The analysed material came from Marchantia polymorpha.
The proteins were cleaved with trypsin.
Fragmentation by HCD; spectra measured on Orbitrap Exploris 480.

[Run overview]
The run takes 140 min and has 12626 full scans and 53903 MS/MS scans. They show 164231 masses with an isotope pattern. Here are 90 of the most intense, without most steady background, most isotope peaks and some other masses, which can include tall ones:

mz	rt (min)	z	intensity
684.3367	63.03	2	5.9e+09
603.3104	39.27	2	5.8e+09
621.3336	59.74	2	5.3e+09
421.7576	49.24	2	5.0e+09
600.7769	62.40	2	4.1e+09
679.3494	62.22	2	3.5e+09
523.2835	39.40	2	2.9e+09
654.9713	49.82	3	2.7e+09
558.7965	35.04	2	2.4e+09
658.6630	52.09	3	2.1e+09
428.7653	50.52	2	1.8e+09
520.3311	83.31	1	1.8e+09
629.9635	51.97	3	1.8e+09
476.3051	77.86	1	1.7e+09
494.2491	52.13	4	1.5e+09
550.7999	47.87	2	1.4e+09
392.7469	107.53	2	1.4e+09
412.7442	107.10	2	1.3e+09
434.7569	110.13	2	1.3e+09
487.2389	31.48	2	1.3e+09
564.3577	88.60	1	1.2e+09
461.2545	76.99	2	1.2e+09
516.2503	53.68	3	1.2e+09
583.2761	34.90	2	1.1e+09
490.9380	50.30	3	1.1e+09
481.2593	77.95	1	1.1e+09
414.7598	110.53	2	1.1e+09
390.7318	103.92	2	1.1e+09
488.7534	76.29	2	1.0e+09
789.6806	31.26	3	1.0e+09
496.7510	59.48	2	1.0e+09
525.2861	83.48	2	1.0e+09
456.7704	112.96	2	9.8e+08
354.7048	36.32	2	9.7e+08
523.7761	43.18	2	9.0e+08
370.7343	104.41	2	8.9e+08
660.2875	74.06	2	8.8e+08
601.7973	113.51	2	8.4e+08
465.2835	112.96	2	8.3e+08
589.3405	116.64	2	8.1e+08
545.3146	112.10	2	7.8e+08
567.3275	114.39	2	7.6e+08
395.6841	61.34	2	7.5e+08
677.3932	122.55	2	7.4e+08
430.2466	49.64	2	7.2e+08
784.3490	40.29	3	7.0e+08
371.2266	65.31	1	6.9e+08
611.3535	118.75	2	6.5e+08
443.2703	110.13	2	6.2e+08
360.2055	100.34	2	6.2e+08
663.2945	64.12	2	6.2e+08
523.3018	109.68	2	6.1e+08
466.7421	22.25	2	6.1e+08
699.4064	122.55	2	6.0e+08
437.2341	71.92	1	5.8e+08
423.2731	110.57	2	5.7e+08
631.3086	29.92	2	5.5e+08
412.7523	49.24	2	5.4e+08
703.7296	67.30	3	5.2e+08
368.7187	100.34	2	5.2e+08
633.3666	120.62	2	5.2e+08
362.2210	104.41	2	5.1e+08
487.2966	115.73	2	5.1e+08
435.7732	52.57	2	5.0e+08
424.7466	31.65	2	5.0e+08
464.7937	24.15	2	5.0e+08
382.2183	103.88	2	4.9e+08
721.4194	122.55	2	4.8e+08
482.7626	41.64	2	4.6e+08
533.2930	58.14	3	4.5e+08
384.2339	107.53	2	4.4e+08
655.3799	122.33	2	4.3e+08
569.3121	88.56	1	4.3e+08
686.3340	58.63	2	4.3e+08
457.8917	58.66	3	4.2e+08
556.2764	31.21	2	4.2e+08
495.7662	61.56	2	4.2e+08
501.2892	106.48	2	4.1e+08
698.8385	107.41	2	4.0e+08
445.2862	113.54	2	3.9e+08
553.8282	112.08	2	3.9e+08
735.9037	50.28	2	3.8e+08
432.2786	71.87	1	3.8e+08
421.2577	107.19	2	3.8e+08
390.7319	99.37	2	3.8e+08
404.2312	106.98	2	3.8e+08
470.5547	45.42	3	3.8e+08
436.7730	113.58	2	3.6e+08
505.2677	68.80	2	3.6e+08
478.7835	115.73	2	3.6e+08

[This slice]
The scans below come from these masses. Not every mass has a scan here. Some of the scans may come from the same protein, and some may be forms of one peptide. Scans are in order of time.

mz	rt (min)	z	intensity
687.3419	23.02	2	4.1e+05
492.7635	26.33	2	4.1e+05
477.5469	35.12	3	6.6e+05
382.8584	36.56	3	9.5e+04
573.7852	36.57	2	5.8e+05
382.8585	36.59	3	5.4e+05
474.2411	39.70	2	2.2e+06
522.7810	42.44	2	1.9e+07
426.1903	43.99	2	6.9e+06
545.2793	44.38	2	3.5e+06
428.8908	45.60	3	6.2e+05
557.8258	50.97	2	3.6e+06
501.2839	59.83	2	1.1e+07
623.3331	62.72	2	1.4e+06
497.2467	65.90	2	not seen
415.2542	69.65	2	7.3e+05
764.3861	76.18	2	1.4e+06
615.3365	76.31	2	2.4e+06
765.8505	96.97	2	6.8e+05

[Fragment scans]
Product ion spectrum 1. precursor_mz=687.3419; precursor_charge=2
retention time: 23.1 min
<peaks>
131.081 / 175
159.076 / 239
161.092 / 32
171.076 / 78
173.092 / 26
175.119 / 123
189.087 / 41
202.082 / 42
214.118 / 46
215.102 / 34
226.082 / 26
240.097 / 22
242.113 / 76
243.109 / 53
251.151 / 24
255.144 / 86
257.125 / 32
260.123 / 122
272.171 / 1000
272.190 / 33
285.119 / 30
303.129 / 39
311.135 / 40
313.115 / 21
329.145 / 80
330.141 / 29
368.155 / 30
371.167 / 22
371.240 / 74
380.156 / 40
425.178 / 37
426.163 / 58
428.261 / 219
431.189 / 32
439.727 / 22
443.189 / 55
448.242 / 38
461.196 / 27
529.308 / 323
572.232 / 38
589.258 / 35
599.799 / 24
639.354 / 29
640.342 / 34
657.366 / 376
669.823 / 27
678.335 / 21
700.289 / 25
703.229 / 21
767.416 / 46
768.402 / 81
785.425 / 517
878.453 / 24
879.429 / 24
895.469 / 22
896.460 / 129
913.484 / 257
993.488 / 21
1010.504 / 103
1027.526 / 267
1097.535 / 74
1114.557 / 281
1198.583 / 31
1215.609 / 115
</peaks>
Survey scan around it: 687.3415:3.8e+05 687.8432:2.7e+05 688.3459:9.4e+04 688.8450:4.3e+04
Candidates:
  SATSNQQQTGVPR (prob. 99%)
Fragment assignments: 175.12: y1, 272.17: y2, 371.24: y3, 428.26: y4, 529.31: y5, 657.37: y6, 785.43: y7, 913.48: y8, 1027.53: y9, 1114.56: y10, 1215.61: y11, 159.08: b2, 260.12: b3, 461.20: b5, 589.26: b6, 255.14: y2-NH3, 639.35: y6-H2O, 640.34: y6-NH3, 767.42: y7-H2O, 768.40: y7-NH3, 895.47: y8-H2O, 896.46: y8-NH3, 448.24: y8-H2O++, 1010.50: y9-NH3, 1097.54: y10-NH3, 1198.58: y11-NH3, 599.80: y11-NH3++, 242.11: b3-H2O, 329.15: b4-H2O, 443.19: b5-H2O, 572.23: b6-NH3, 700.29: b7-NH3, 131.08: a2, 678.34: parent-H2O++, 161.09: int(TS-CO), 171.08: int(TS-H2O), 173.09: int(AT), 189.09: int(TS), 202.08: int(SN), 243.11: int(NQ), 257.13: int(QQ), 285.12: int(TSN-H2O), 303.13: int(TSN), 330.14: int(SNQ), 371.17: int(NQQ), 431.19: int(TSNQ)

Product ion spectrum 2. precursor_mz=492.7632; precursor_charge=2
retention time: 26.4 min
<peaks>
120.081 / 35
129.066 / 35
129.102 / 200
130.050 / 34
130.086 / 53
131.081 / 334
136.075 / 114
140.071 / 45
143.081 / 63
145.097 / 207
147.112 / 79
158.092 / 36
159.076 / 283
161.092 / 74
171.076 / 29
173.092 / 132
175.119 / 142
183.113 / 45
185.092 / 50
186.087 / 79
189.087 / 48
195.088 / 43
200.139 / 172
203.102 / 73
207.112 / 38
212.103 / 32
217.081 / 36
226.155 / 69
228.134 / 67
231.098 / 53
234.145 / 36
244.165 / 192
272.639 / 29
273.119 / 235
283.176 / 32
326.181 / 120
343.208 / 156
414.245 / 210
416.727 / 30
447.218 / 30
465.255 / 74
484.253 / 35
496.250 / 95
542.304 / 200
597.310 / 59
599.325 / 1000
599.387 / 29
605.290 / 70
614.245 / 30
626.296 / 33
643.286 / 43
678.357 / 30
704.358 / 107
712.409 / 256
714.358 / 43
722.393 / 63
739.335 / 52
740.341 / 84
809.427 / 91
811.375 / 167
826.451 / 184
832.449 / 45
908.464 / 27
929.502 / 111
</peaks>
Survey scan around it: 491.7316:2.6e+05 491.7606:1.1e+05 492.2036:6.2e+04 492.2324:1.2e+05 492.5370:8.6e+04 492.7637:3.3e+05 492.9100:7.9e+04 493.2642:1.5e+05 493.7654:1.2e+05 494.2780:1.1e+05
Candidates:
  SANLGQAPAR (prob. 99%)
Fragment assignments: 175.12: y1, 343.21: y3, 414.25: y4, 542.30: y5, 599.33: y6, 712.41: y7, 826.45: y8, 159.08: b2, 273.12: b3, 158.09: y1-NH3, 326.18: y3-NH3, 809.43: y8-NH3, 131.08: a2, 484.25: parent-NH3++, 186.09: int(AN), 200.14: int(NL-CO), 228.13: int(NL)

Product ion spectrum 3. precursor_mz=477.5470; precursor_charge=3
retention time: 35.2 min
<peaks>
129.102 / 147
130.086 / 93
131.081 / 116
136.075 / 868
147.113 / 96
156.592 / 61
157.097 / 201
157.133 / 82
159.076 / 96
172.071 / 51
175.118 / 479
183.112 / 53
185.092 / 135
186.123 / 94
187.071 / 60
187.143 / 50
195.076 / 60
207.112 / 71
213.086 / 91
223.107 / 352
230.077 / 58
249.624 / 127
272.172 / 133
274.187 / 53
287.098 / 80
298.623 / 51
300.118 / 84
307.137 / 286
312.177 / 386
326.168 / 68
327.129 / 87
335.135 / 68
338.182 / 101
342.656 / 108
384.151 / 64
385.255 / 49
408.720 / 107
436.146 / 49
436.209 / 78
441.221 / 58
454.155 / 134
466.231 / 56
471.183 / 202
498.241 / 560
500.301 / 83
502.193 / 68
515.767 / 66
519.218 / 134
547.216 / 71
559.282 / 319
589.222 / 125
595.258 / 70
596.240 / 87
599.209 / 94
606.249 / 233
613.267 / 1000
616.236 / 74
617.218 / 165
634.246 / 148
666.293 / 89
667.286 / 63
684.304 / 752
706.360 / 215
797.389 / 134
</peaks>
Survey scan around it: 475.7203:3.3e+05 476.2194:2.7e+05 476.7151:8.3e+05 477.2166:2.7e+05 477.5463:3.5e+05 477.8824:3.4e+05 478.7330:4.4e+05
Candidates:
  SPDNGYLAN[Deamidated]GEHR (prob. 98%)
Fragment assignments: 175.12: y1, 312.18: y2, 156.59: y2++, 441.22: y3, 498.24: y4, 249.62: y4++, 613.27: y5, 307.14: y5++, 684.30: y6, 342.66: y6++, 797.39: y7, 185.09: b2, 300.12: b3, 471.18: b5, 634.25: b6, 595.26: y5-H2O, 596.24: y5-NH3, 298.62: y5-NH3++, 666.29: y6-H2O, 454.16: b5-NH3, 616.24: b6-H2O, 617.22: b6-NH3, 157.10: a2, 606.25: a6, 159.08: int(AN[Deamidated]-CO), 172.07: int(NG), 187.07: int(AN[Deamidated]), 213.09: int(PD), 230.08: int(DN), 287.10: int(DNG), 327.13: int(PDN), 335.14: int(NGY), 384.15: int(PDNG), 547.22: int(PDNGY), 136.08: Y immonium

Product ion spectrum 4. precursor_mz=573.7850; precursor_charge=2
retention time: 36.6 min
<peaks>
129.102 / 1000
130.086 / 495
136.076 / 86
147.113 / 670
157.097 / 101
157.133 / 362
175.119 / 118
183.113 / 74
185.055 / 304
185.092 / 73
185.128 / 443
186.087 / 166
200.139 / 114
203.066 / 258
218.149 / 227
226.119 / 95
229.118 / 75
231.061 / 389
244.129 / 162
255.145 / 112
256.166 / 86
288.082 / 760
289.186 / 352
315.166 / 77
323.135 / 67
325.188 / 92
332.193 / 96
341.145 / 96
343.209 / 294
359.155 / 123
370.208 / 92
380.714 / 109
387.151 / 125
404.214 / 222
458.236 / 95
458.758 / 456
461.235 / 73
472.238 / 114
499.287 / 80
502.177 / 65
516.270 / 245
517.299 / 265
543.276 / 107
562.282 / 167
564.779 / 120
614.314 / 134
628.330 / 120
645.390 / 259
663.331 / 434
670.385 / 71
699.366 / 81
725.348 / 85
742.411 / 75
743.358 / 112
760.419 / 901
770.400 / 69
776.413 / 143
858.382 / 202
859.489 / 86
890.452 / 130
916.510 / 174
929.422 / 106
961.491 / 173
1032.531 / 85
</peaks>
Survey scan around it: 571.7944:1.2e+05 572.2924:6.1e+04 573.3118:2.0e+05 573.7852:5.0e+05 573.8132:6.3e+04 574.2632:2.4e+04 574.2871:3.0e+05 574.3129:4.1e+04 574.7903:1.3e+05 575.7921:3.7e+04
Candidates:
  DDGVDKLDAAK (prob. 99%)
Fragment assignments: 147.11: y1, 218.15: y2, 289.19: y3, 404.21: y4, 517.30: y5, 645.39: y6, 760.42: y7, 380.71: y7++, 859.49: y8, 916.51: y9, 458.76: y9++, 516.27: y10++, 231.06: b2, 288.08: b3, 387.15: b4, 502.18: b5, 743.36: b7, 858.38: b8, 929.42: b9, 129.10: y1-H2O, 130.09: y1-NH3, 200.14: y2-H2O, 499.29: y5-H2O, 742.41: y7-H2O, 725.35: b7-H2O, 203.07: a2, 359.16: a4, 564.78: parent-H2O++, 157.10: int(GV), 229.12: int(LD), 244.13: int(DK), 472.24: int(DKLD)
Probable co-eluting peptide: LAANITTEQGK (2+), giving 185.13: b2, 256.17: b3, 332.19: y3, 370.21: b4, 461.24: y4, 562.28: y5, 663.33: y6, 776.41: y7, 890.45: y8, 961.49: y9, 1032.53: y10

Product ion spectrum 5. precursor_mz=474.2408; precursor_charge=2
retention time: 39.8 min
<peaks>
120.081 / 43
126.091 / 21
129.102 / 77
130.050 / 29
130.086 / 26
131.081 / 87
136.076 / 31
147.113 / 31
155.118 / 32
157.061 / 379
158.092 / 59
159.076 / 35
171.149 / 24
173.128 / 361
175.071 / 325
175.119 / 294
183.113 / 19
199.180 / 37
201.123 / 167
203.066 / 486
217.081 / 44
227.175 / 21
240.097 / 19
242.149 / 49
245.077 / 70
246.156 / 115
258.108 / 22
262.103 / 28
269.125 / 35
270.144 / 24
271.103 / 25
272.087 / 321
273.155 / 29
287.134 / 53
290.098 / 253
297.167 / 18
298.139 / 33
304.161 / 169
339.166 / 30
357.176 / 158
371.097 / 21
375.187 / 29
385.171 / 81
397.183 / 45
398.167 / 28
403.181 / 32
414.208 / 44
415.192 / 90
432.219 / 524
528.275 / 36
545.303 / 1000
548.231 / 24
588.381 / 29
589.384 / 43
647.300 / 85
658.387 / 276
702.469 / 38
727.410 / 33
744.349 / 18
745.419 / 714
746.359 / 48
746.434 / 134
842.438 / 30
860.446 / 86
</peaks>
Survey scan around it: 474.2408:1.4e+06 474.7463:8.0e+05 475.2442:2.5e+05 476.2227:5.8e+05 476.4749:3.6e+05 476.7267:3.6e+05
Candidates:
  SDSLIQER (prob. 99%)
Fragment assignments: 175.12: y1, 304.16: y2, 432.22: y3, 545.30: y4, 273.16: y4++, 658.39: y5, 745.42: y6, 860.45: y7, 203.07: b2, 290.10: b3, 403.18: b4, 158.09: y1-NH3, 287.13: y2-NH3, 414.21: y3-H2O, 415.19: y3-NH3, 528.28: y4-NH3, 727.41: y6-H2O, 842.44: y7-H2O, 272.09: b3-H2O, 385.17: b4-H2O, 175.07: a2, 262.10: a3, 375.19: a4, 173.13: int(SL-CO), 183.11: int(SL-H2O), 199.18: int(LI-CO), 201.12: int(SL), 227.18: int(LI), 240.10: int(QE-H2O), 242.15: int(IQ), 258.11: int(QE)

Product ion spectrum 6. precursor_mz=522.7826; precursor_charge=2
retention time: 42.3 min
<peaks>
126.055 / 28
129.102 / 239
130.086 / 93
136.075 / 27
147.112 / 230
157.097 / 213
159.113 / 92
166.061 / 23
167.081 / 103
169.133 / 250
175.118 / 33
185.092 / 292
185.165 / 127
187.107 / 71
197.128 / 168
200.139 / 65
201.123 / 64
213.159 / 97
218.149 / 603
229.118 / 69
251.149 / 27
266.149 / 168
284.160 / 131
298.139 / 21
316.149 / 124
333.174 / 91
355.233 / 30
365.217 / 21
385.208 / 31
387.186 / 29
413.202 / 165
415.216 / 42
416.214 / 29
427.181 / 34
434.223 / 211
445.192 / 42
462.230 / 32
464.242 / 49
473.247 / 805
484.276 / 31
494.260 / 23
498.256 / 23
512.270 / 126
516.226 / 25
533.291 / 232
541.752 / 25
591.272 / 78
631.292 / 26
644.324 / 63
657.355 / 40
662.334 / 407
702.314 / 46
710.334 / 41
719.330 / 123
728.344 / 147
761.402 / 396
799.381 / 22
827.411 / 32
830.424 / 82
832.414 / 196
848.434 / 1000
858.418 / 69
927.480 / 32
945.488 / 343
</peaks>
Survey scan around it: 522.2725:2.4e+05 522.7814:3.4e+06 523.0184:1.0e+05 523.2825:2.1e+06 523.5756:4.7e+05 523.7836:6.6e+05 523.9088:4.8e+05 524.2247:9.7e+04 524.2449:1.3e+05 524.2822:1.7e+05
Candidates:
  VPSVEVTDAK (prob. 99%)
Fragment assignments: 147.11: y1, 218.15: y2, 333.17: y3, 434.22: y4, 533.29: y5, 662.33: y6, 761.40: y7, 848.43: y8, 945.49: y9, 473.25: y9++, 197.13: b2, 284.16: b3, 512.27: b5, 827.41: b8, 129.10: y1-H2O, 130.09: y1-NH3, 200.14: y2-H2O, 201.12: y2-NH3, 316.15: y3-NH3, 416.21: y4-H2O, 644.32: y6-H2O, 830.42: y8-H2O, 927.48: y9-H2O, 464.24: y9-H2O++, 266.15: b3-H2O, 365.22: b4-H2O, 494.26: b5-H2O, 169.13: a2, 484.28: a5, 157.10: int(PS-CO), 159.11: int(SV-CO), 167.08: int(PS-H2O), 185.09: int(PS), 187.11: int(SV), 229.12: int(VE), 387.19: int(VTDA), 413.20: int(PSVE), 415.22: int(SVEV), 445.19: int(EVTD)

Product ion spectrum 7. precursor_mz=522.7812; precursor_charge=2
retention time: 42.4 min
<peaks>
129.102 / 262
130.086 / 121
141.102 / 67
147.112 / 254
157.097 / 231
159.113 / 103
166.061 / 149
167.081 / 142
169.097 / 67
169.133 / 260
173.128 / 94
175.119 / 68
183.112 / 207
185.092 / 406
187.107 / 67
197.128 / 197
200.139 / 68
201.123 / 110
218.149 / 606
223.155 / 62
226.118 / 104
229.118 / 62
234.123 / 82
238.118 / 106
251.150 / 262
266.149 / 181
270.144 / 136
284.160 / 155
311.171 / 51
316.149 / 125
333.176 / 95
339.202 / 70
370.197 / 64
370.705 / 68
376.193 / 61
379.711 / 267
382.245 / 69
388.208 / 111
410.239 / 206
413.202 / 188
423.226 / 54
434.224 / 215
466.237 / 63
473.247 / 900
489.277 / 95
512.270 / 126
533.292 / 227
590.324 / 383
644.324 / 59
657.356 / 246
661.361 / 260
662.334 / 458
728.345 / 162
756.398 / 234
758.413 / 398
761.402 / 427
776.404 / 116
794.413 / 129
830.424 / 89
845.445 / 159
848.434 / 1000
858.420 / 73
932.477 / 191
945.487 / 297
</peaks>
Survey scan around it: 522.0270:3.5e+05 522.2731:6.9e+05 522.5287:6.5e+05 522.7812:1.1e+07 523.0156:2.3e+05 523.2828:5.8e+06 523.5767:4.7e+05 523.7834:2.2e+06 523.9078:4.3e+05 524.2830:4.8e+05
The same precursor as scan 6 and at about the same time. Shared peaks include scan 6's y3, y4, y5, y6, y7, y8, y9 and y9++.
Candidates:
  VPSVEVTDAK (prob. 99%)
Fragment assignments: 147.11: y1, 218.15: y2, 333.18: y3, 434.22: y4, 533.29: y5, 662.33: y6, 761.40: y7, 848.43: y8, 945.49: y9, 473.25: y9++, 197.13: b2, 284.16: b3, 512.27: b5, 129.10: y1-H2O, 130.09: y1-NH3, 200.14: y2-H2O, 201.12: y2-NH3, 316.15: y3-NH3, 644.32: y6-H2O, 830.42: y8-H2O, 266.15: b3-H2O, 169.13: a2, 157.10: int(PS-CO), 159.11: int(SV-CO), 167.08: int(PS-H2O), 169.10: int(SV-H2O), 185.09: int(PS), 187.11: int(SV), 229.12: int(VE), 413.20: int(PSVE)

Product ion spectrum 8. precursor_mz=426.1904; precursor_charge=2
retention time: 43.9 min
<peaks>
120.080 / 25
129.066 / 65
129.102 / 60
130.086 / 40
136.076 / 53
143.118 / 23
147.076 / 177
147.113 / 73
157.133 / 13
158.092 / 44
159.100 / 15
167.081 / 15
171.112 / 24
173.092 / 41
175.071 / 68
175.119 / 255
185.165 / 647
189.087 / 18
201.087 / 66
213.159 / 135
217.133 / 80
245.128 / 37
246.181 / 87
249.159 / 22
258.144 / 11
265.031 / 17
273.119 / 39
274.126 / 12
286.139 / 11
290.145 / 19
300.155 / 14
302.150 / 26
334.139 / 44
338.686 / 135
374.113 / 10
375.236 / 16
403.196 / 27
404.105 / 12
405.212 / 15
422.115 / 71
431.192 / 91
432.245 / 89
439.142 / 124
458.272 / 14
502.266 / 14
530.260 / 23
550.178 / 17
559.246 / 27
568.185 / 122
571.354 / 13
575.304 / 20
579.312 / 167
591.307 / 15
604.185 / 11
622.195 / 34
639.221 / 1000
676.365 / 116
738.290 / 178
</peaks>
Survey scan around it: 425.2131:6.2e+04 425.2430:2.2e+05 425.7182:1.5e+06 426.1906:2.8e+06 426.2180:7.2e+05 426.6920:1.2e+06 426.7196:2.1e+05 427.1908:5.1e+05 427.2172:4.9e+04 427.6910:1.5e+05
Candidates:
  LVAEC[Methylthio]DR (prob. 99%)
Fragment assignments: 175.12: y1, 290.15: y2, 439.14: y3, 568.19: y4, 639.22: y5, 738.29: y6, 213.16: b2, 158.09: y1-NH3, 273.12: y2-NH3, 422.12: y3-NH3, 550.18: y4-H2O, 622.20: y5-NH3, 185.17: a2, 143.12: int(VA-CO), 171.11: int(VA), 173.09: int(AE-CO), 201.09: int(AE), 265.03: int(C[Methylthio]D), 300.16: int(VAE)

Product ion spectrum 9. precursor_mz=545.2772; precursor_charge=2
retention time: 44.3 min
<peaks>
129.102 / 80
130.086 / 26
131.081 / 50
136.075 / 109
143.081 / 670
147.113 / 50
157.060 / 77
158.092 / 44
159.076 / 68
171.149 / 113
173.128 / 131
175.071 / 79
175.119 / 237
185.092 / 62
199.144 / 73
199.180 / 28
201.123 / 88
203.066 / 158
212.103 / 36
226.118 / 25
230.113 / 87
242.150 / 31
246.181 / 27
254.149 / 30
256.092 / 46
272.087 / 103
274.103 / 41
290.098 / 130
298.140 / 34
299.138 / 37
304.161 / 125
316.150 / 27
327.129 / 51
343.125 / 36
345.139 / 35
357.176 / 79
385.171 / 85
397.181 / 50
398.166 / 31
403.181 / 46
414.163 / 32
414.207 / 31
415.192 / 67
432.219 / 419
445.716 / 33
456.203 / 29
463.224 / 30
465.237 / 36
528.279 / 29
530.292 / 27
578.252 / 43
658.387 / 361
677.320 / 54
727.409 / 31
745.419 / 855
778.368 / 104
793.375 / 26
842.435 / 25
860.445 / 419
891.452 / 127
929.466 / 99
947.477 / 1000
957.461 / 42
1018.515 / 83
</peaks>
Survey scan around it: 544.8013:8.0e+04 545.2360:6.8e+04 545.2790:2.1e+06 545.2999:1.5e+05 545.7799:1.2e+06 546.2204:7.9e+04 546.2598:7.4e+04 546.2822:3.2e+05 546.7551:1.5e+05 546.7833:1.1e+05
Compared with scan 5, the neutral mass is about 142.07 Da heavier. Shared peaks include that scan's y1, y2, y3, y5, y6 and y7. Moved by the same mass: that scan's b2 to 345.14 (b4 here).
Candidates:
  AASDSLIQER (prob. 99%)
Fragment assignments: 175.12: y1, 304.16: y2, 432.22: y3, 658.39: y5, 745.42: y6, 860.45: y7, 947.48: y8, 1018.52: y9, 143.08: b2, 230.11: b3, 345.14: b4, 158.09: y1-NH3, 414.21: y3-H2O, 415.19: y3-NH3, 528.28: y4-NH3, 727.41: y6-H2O, 842.44: y7-H2O, 929.47: y8-H2O, 465.24: y8-H2O++, 212.10: b3-H2O, 327.13: b4-H2O, 414.16: b5-H2O, 131.08: int(AS-CO), 159.08: int(AS), 173.13: int(SL-CO), 175.07: int(SD-CO), 201.12: int(SL), 203.07: int(SD), 242.15: int(IQ), 256.09: int(ASD-H2O), 272.09: int(SDS-H2O), 274.10: int(ASD), 290.10: int(SDS), 298.14: int(DSL-H2O), 316.15: int(DSL), 403.18: int(SDSL)

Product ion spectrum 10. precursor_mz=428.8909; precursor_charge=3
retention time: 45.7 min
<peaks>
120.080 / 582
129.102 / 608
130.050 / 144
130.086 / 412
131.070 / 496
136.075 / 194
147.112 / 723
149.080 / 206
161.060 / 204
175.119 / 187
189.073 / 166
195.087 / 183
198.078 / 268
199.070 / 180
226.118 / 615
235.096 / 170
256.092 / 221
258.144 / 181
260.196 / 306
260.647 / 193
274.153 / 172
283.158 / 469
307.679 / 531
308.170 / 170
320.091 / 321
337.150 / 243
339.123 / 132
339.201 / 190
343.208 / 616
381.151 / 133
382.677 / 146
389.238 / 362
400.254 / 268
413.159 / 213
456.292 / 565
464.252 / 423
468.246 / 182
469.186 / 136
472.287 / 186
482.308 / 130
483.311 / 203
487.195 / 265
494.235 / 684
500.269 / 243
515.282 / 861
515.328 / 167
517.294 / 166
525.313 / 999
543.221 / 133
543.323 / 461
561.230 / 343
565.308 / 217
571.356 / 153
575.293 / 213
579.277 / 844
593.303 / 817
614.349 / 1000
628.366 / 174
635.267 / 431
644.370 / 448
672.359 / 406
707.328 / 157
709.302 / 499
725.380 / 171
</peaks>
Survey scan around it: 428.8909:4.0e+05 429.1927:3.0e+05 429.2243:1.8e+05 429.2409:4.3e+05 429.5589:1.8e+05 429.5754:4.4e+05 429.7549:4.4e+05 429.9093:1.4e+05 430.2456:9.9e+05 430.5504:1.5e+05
Candidates:
  LGHGEVLDGM[Oxidation]IK (prob. 99%)
Fragment assignments: 147.11: y1, 260.20: y2, 464.25: y4, 579.28: y5, 308.17: b3, 494.24: b5, 593.30: b6, 129.10: y1-H2O, 130.09: y1-NH3, 400.25: y4-CH4SO, 515.28: y5-CH4SO, 628.37: y6-CH4SO, 575.29: b6-H2O, 565.31: a6, 320.09: int(DGM[Oxidation]), 381.15: int(GHGE)

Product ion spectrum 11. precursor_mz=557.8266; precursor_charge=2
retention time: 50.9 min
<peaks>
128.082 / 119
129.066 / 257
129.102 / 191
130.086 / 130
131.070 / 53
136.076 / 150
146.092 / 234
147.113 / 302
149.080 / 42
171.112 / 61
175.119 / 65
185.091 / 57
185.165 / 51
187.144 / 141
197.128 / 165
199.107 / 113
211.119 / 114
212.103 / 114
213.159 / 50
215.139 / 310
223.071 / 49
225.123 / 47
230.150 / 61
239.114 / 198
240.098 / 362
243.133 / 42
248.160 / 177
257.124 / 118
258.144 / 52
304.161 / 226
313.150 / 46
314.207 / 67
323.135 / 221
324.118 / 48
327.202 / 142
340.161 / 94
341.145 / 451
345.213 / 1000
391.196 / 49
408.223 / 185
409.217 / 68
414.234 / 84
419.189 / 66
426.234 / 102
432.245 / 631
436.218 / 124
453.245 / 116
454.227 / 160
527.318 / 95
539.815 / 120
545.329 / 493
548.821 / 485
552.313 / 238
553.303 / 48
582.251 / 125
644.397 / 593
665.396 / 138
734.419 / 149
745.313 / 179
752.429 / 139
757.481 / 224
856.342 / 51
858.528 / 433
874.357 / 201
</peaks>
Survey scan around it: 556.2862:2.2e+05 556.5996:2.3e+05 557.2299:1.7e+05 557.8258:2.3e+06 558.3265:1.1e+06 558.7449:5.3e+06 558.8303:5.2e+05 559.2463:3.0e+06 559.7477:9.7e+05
Candidates:
  QQTLVLSPTK (prob. 99%)
Fragment assignments: 147.11: y1, 248.16: y2, 345.21: y3, 432.25: y4, 545.33: y5, 644.40: y6, 757.48: y7, 858.53: y8, 257.12: b2, 129.10: y1-H2O, 130.09: y1-NH3, 230.15: y2-H2O, 327.20: y3-H2O, 414.23: y4-H2O, 527.32: y5-H2O, 239.11: b2-H2O, 240.10: b2-NH3, 340.16: b3-H2O, 341.15: b3-NH3, 453.25: b4-H2O, 454.23: b4-NH3, 552.31: b5-H2O, 665.40: b6-H2O, 752.43: b7-H2O, 548.82: parent-H2O++, 171.11: int(PT-CO), 185.09: int(SP), 185.17: int(LV-CO), 187.14: int(TL-CO), 197.13: int(TL-H2O), 199.11: int(PT), 213.16: int(LV), 215.14: int(TL), 314.21: int(TLV)
Probable co-eluting peptide: EIEYYDER (2+), giving 175.12: y1, 243.13: b2, 304.16: y2, 419.19: y3, 582.25: y4, 745.31: y5, 874.36: y6

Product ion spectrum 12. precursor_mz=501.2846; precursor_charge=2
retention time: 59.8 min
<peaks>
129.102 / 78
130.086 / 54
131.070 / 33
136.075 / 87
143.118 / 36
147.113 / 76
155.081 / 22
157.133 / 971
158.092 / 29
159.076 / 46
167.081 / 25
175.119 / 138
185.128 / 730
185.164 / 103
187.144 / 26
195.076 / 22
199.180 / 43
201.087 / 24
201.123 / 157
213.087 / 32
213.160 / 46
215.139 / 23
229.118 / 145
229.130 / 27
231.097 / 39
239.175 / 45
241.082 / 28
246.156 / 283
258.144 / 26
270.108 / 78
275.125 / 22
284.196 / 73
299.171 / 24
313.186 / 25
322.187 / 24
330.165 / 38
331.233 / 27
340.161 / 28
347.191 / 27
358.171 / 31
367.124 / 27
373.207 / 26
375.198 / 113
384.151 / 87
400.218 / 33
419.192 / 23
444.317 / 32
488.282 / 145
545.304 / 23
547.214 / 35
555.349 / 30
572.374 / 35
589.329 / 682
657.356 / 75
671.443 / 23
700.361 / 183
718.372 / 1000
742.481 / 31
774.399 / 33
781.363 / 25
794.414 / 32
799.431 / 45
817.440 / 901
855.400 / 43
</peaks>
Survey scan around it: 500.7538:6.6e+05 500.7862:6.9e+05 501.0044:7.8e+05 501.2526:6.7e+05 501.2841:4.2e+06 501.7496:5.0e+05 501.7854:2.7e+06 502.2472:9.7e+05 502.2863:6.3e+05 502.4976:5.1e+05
Candidates:
  ALVETLEAR (prob. 99%)
Fragment assignments: 175.12: y1, 246.16: y2, 375.20: y3, 488.28: y4, 589.33: y5, 718.37: y6, 817.44: y7, 185.13: b2, 284.20: b3, 158.09: y1-NH3, 229.13: y2-NH3, 358.17: y3-NH3, 700.36: y6-H2O, 799.43: y7-H2O, 400.22: y7-H2O++, 157.13: a2, 185.16: int(LV-CO), 187.14: int(TL-CO), 201.09: int(EA), 201.12: int(VE-CO), 213.09: int(ET-H2O), 213.16: int(LV), 215.14: int(TL), 229.12: int(VE), 231.10: int(ET), 330.17: int(VET)

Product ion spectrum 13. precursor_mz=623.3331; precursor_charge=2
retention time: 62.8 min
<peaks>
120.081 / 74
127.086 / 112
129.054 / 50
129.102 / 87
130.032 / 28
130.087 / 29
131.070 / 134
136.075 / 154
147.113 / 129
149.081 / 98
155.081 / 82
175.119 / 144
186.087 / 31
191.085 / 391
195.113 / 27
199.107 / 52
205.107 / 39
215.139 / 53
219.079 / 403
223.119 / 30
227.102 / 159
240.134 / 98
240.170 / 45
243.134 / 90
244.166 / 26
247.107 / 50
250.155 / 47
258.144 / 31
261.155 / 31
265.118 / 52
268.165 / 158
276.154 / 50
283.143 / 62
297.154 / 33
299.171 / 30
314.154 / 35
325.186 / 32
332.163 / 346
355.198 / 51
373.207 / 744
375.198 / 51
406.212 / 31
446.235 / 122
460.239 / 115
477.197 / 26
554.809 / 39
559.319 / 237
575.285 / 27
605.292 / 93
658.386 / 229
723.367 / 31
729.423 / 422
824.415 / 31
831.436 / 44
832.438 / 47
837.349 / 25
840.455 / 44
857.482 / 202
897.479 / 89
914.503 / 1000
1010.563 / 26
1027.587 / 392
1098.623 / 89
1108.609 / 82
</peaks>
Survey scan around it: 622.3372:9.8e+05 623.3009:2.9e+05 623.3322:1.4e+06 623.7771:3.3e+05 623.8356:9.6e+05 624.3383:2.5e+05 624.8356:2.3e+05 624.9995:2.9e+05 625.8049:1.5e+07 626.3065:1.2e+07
Candidates:
  M[Oxidation]ALGQAVLAAER (prob. 99%)
Fragment assignments: 175.12: y1, 375.20: y3, 446.24: y4, 559.32: y5, 658.39: y6, 729.42: y7, 857.48: y8, 914.50: y9, 1027.59: y10, 1098.62: y11, 219.08: b2, 332.16: b3, 840.46: y8-NH3, 897.48: y9-NH3, 1010.56: y10-NH3, 155.08: b2-CH4SO, 268.17: b3-CH4SO, 314.15: b3-H2O, 325.19: b4-CH4SO, 191.09: a2, 186.09: int(GQ), 299.17: int(LGQ)

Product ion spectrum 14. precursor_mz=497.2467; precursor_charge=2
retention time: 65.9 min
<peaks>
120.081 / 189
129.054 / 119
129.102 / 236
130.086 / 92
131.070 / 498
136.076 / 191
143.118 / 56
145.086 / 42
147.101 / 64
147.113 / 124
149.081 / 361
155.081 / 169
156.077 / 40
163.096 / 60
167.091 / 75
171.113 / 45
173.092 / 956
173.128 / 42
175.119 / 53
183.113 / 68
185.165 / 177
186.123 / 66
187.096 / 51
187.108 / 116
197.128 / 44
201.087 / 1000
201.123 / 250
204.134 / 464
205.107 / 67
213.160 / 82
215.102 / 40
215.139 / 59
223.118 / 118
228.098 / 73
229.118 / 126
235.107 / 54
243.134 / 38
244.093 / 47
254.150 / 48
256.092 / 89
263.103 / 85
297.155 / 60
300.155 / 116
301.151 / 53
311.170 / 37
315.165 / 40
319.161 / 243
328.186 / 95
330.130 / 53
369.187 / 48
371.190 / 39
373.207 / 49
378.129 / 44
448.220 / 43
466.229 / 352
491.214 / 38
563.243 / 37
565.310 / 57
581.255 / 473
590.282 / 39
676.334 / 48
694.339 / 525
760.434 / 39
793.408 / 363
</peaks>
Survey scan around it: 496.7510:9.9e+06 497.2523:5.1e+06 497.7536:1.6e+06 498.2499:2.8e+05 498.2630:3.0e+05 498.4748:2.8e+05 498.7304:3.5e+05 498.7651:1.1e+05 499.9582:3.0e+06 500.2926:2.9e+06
Candidates:
  AEVLDFDGK (prob. 99%)
Fragment assignments: 147.11: y1, 204.13: y2, 319.16: y3, 466.23: y4, 581.26: y5, 694.34: y6, 793.41: y7, 201.09: b2, 300.16: b3, 129.10: y1-H2O, 130.09: y1-NH3, 186.12: y2-H2O, 187.11: y2-NH3, 301.15: y3-H2O, 448.22: y4-H2O, 563.24: y5-H2O, 676.33: y6-H2O, 173.09: a2, 185.17: int(VL-CO), 201.12: int(EV-CO), 213.16: int(VL), 229.12: int(EV), 235.11: int(DF-CO), 263.10: int(DF), 328.19: int(VLD), 378.13: int(DFD), 491.21: int(LDFD), 120.08: F immonium

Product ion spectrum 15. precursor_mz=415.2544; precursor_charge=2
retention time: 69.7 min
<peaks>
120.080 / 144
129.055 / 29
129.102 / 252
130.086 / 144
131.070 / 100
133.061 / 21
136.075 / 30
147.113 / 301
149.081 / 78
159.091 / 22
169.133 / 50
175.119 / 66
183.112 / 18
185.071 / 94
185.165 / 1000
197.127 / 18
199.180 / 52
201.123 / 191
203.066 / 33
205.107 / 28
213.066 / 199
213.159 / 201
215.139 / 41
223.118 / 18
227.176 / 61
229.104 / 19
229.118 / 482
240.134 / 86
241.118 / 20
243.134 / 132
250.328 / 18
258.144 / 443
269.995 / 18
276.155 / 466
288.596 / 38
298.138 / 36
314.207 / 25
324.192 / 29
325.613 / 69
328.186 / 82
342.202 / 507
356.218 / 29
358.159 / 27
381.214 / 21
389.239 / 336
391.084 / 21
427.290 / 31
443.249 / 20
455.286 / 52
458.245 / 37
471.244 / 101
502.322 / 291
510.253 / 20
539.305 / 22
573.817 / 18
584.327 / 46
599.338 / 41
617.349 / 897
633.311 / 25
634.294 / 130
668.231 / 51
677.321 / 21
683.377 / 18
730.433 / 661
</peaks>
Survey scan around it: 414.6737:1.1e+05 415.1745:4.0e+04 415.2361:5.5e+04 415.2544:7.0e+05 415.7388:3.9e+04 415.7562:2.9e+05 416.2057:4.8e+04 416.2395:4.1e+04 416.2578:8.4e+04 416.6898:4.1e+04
Candidates:
  VLDLIEK (prob. 98%)
Fragment assignments: 147.11: y1, 276.16: y2, 389.24: y3, 502.32: y4, 617.35: y5, 730.43: y6, 213.16: b2, 328.19: b3, 129.10: y1-H2O, 130.09: y1-NH3, 258.14: y2-H2O, 599.34: y5-H2O, 185.17: a2, 199.18: int(LI-CO), 201.12: int(LD-CO), 215.14: int(IE-CO), 227.18: int(LI), 229.12: int(LD), 243.13: int(IE), 342.20: int(LDL), 356.22: int(LIE), 455.29: int(LDLI), 471.24: int(DLIE)

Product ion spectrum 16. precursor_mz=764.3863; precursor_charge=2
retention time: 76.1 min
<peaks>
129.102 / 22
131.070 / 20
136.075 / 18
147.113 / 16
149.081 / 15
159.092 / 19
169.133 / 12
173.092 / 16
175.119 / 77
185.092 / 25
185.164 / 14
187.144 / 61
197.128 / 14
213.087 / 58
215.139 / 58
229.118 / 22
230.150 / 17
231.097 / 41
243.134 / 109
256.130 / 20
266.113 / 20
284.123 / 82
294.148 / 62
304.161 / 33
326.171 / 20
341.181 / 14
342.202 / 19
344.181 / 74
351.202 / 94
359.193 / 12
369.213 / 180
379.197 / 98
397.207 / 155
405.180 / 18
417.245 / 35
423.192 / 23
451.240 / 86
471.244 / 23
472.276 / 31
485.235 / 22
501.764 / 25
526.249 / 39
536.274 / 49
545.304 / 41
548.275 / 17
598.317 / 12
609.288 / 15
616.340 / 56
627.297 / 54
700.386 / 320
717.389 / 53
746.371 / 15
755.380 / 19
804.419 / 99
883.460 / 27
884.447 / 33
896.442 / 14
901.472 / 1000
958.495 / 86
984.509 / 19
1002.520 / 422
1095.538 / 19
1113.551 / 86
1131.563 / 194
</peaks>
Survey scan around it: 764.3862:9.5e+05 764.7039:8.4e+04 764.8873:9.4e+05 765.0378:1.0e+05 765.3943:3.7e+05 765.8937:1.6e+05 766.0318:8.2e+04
Candidates:
  [Gln->pyro-Glu]-QATLETPSTAQIER (prob. 99%)
Fragment assignments: 175.12: y1, 304.16: y2, 417.25: y3, 545.30: y4, 616.34: y5, 717.39: y6, 804.42: y7, 901.47: y8, 451.24: y8++, 1002.52: y9, 501.76: y9++, 1131.56: y10, 284.12: b3, 397.21: b4, 526.25: b5, 627.30: b6, 883.46: y8-H2O, 884.45: y8-NH3, 984.51: y9-H2O, 1113.55: y10-H2O, 266.11: b3-H2O, 379.20: b4-H2O, 609.29: b6-H2O, 256.13: a3, 369.21: a4, 755.38: parent-H2O++, 173.09: int(AT), 185.09: int(PS), 187.14: int(TL-CO), 197.13: int(TL-H2O), 213.09: int(ET-H2O), 215.14: int(TL), 231.10: int(ET), 243.13: int(LE), 326.17: int(TLE-H2O), 344.18: int(TLE), 485.24: int(PSTAQ), 598.32: int(PSTAQI)

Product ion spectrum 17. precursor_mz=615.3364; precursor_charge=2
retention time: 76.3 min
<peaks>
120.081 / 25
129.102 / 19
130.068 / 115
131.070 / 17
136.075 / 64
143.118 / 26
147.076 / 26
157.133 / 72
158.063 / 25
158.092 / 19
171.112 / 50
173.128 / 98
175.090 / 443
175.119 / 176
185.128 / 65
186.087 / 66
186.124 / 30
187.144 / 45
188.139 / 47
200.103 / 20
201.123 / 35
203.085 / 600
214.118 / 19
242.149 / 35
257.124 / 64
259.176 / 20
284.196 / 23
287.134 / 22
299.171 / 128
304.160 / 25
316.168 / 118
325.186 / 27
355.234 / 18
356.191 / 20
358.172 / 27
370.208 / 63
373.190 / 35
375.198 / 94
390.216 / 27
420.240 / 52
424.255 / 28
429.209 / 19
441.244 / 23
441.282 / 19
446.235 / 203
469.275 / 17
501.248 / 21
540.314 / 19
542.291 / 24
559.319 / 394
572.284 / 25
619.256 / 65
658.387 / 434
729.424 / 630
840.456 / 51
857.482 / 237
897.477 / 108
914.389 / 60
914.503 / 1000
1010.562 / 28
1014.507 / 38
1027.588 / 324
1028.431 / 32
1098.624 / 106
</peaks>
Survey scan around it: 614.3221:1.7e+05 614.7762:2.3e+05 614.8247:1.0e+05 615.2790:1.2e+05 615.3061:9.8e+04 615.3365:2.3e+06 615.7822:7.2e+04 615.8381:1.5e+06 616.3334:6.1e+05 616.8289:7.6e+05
Against scan 13, the neutral mass is about 15.99 Da lighter. The peaks in common include that scan's y4, y5, y6, y7, y8, y9, y10 and y11. Moved by the same mass: scan 13's b2 to 203.09, b3 to 316.17.
Candidates:
  MALGQAVLAAER (prob. 99%)
Fragment assignments: 175.12: y1, 304.16: y2, 375.20: y3, 446.24: y4, 559.32: y5, 658.39: y6, 729.42: y7, 857.48: y8, 914.50: y9, 1027.59: y10, 1098.62: y11, 203.09: b2, 316.17: b3, 373.19: b4, 501.25: b5, 572.28: b6, 158.09: y1-NH3, 287.13: y2-NH3, 358.17: y3-NH3, 429.21: y4-NH3, 542.29: y5-NH3, 840.46: y8-NH3, 420.24: y8-H2O++, 897.48: y9-NH3, 1010.56: y10-NH3, 175.09: a2, 143.12: int(LG-CO), 157.13: int(AL-CO), 171.11: int(LG), 185.13: int(AL), 186.09: int(GQ), 200.10: int(QA), 242.15: int(ALG), 257.12: int(GQA), 284.20: int(AVL), 299.17: int(LGQ), 355.23: int(AVLA), 356.19: int(GQAV), 370.21: int(ALGQ)

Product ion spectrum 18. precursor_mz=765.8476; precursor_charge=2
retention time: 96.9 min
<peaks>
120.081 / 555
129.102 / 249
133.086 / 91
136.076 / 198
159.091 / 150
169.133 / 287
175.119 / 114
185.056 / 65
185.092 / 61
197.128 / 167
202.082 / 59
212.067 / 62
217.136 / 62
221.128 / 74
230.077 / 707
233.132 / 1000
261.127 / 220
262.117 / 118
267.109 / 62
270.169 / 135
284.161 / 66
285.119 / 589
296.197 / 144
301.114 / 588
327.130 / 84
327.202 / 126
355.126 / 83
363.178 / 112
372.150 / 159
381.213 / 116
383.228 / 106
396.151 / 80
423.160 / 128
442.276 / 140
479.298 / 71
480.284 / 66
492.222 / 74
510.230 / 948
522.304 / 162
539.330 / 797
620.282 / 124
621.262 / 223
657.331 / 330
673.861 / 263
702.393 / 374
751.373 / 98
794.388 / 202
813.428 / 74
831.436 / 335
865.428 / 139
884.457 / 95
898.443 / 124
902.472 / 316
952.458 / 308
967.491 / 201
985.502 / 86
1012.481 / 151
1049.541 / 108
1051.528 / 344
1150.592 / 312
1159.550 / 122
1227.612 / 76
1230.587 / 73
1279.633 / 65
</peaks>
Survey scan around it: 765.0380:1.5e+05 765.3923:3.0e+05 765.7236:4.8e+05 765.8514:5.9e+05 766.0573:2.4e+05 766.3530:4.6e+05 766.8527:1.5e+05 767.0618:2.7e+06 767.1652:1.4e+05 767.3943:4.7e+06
Candidates:
  DNAAFNFLQPQHE (prob. 99%)
Fragment assignments: 285.12: y2, 510.23: y4, 751.37: y6, 898.44: y7, 1012.48: y8, 1159.55: y9, 1230.59: y10, 230.08: b2, 301.11: b3, 372.15: b4, 267.11: y2-H2O, 396.15: y3-NH3, 492.22: y4-H2O, 620.28: y5-H2O, 621.26: y5-NH3, 212.07: b2-H2O, 355.13: b4-NH3, 202.08: a2, 363.18: int(PQH), 120.08: F immonium
Probable co-eluting peptide: M[Oxidation]IPTKPMTVETFAEYPPLGR (3+), giving 175.12: y1, 261.13: b2, 442.28: y4, 539.33: y5, 702.39: y6, 831.44: y7, 902.47: y8, 1049.54: y9, 1150.59: y10, 1279.63: y11

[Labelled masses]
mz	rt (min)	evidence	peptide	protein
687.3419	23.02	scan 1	SATSNQQQTGVPR	Uncharacterized protein (A0A2R6XJF7)
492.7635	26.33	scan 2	SANLGQAPAR	Uncharacterized protein (A0A176WFX6)
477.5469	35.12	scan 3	SPDNGYLAN[Deamidated]GEHR	Uncharacterized protein (A0A2R6XJF7)
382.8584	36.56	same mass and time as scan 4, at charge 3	DDGVDKLDAAK	Uncharacterized protein (A0A176WFX6)
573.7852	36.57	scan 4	DDGVDKLDAAK	Uncharacterized protein (A0A176WFX6)
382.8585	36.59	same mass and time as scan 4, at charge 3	DDGVDKLDAAK	Uncharacterized protein (A0A176WFX6)
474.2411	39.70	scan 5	SDSLIQER	Uncharacterized protein (A0A2R6XJF7)
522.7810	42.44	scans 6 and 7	VPSVEVTDAK	Uncharacterized protein (A0A2R6XJF7)
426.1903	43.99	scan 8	LVAEC[Methylthio]DR	Uncharacterized protein (A0A2R6XJF7)
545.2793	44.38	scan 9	AASDSLIQER	Uncharacterized protein (A0A2R6XJF7)
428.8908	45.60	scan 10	LGHGEVLDGM[Oxidation]IK	Uncharacterized protein (A0A176WFX6)
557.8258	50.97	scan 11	QQTLVLSPTK	Uncharacterized protein (A0A2R6XJF7)
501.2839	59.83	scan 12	ALVETLEAR	Uncharacterized protein (A0A2R6XJF7)
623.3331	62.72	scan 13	M[Oxidation]ALGQAVLAAER	Uncharacterized protein (A0A2R6XJF7)
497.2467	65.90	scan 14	AEVLDFDGK	Uncharacterized protein (A0A2R6XJF7)
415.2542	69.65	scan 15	VLDLIEK	Uncharacterized protein (A0A2R6XJF7)
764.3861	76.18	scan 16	[Gln->pyro-Glu]-QATLETPSTAQIER	Uncharacterized protein (A0A2R6XJF7)
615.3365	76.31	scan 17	MALGQAVLAAER	Uncharacterized protein (A0A2R6XJF7)
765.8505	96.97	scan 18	DNAAFNFLQPQHE	Uncharacterized protein (A0A2R6XJF7)

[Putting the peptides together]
- Scans 1, 3, 5, 6, 7, 8, 9, 11, 12, 13, 14, 15, 16, 17 and 18: 13 peptides of Uncharacterized protein (MARPO_0012s0190, A0A2R6XJF7). These scans cover residues 24-32, 490-496, 938-947, 952-973, 977-983, 986-994, 1052-1061, 1075-1101, 1524-1536 and 1577-1589 of its 1836 residues.
- Scans 2, 4 and 10: 3 peptides of Uncharacterized protein (AXG93_2912s1090, A0A176WFX6). These scans cover residues 108-117, 184-195 and 268-278 of its 451 residues.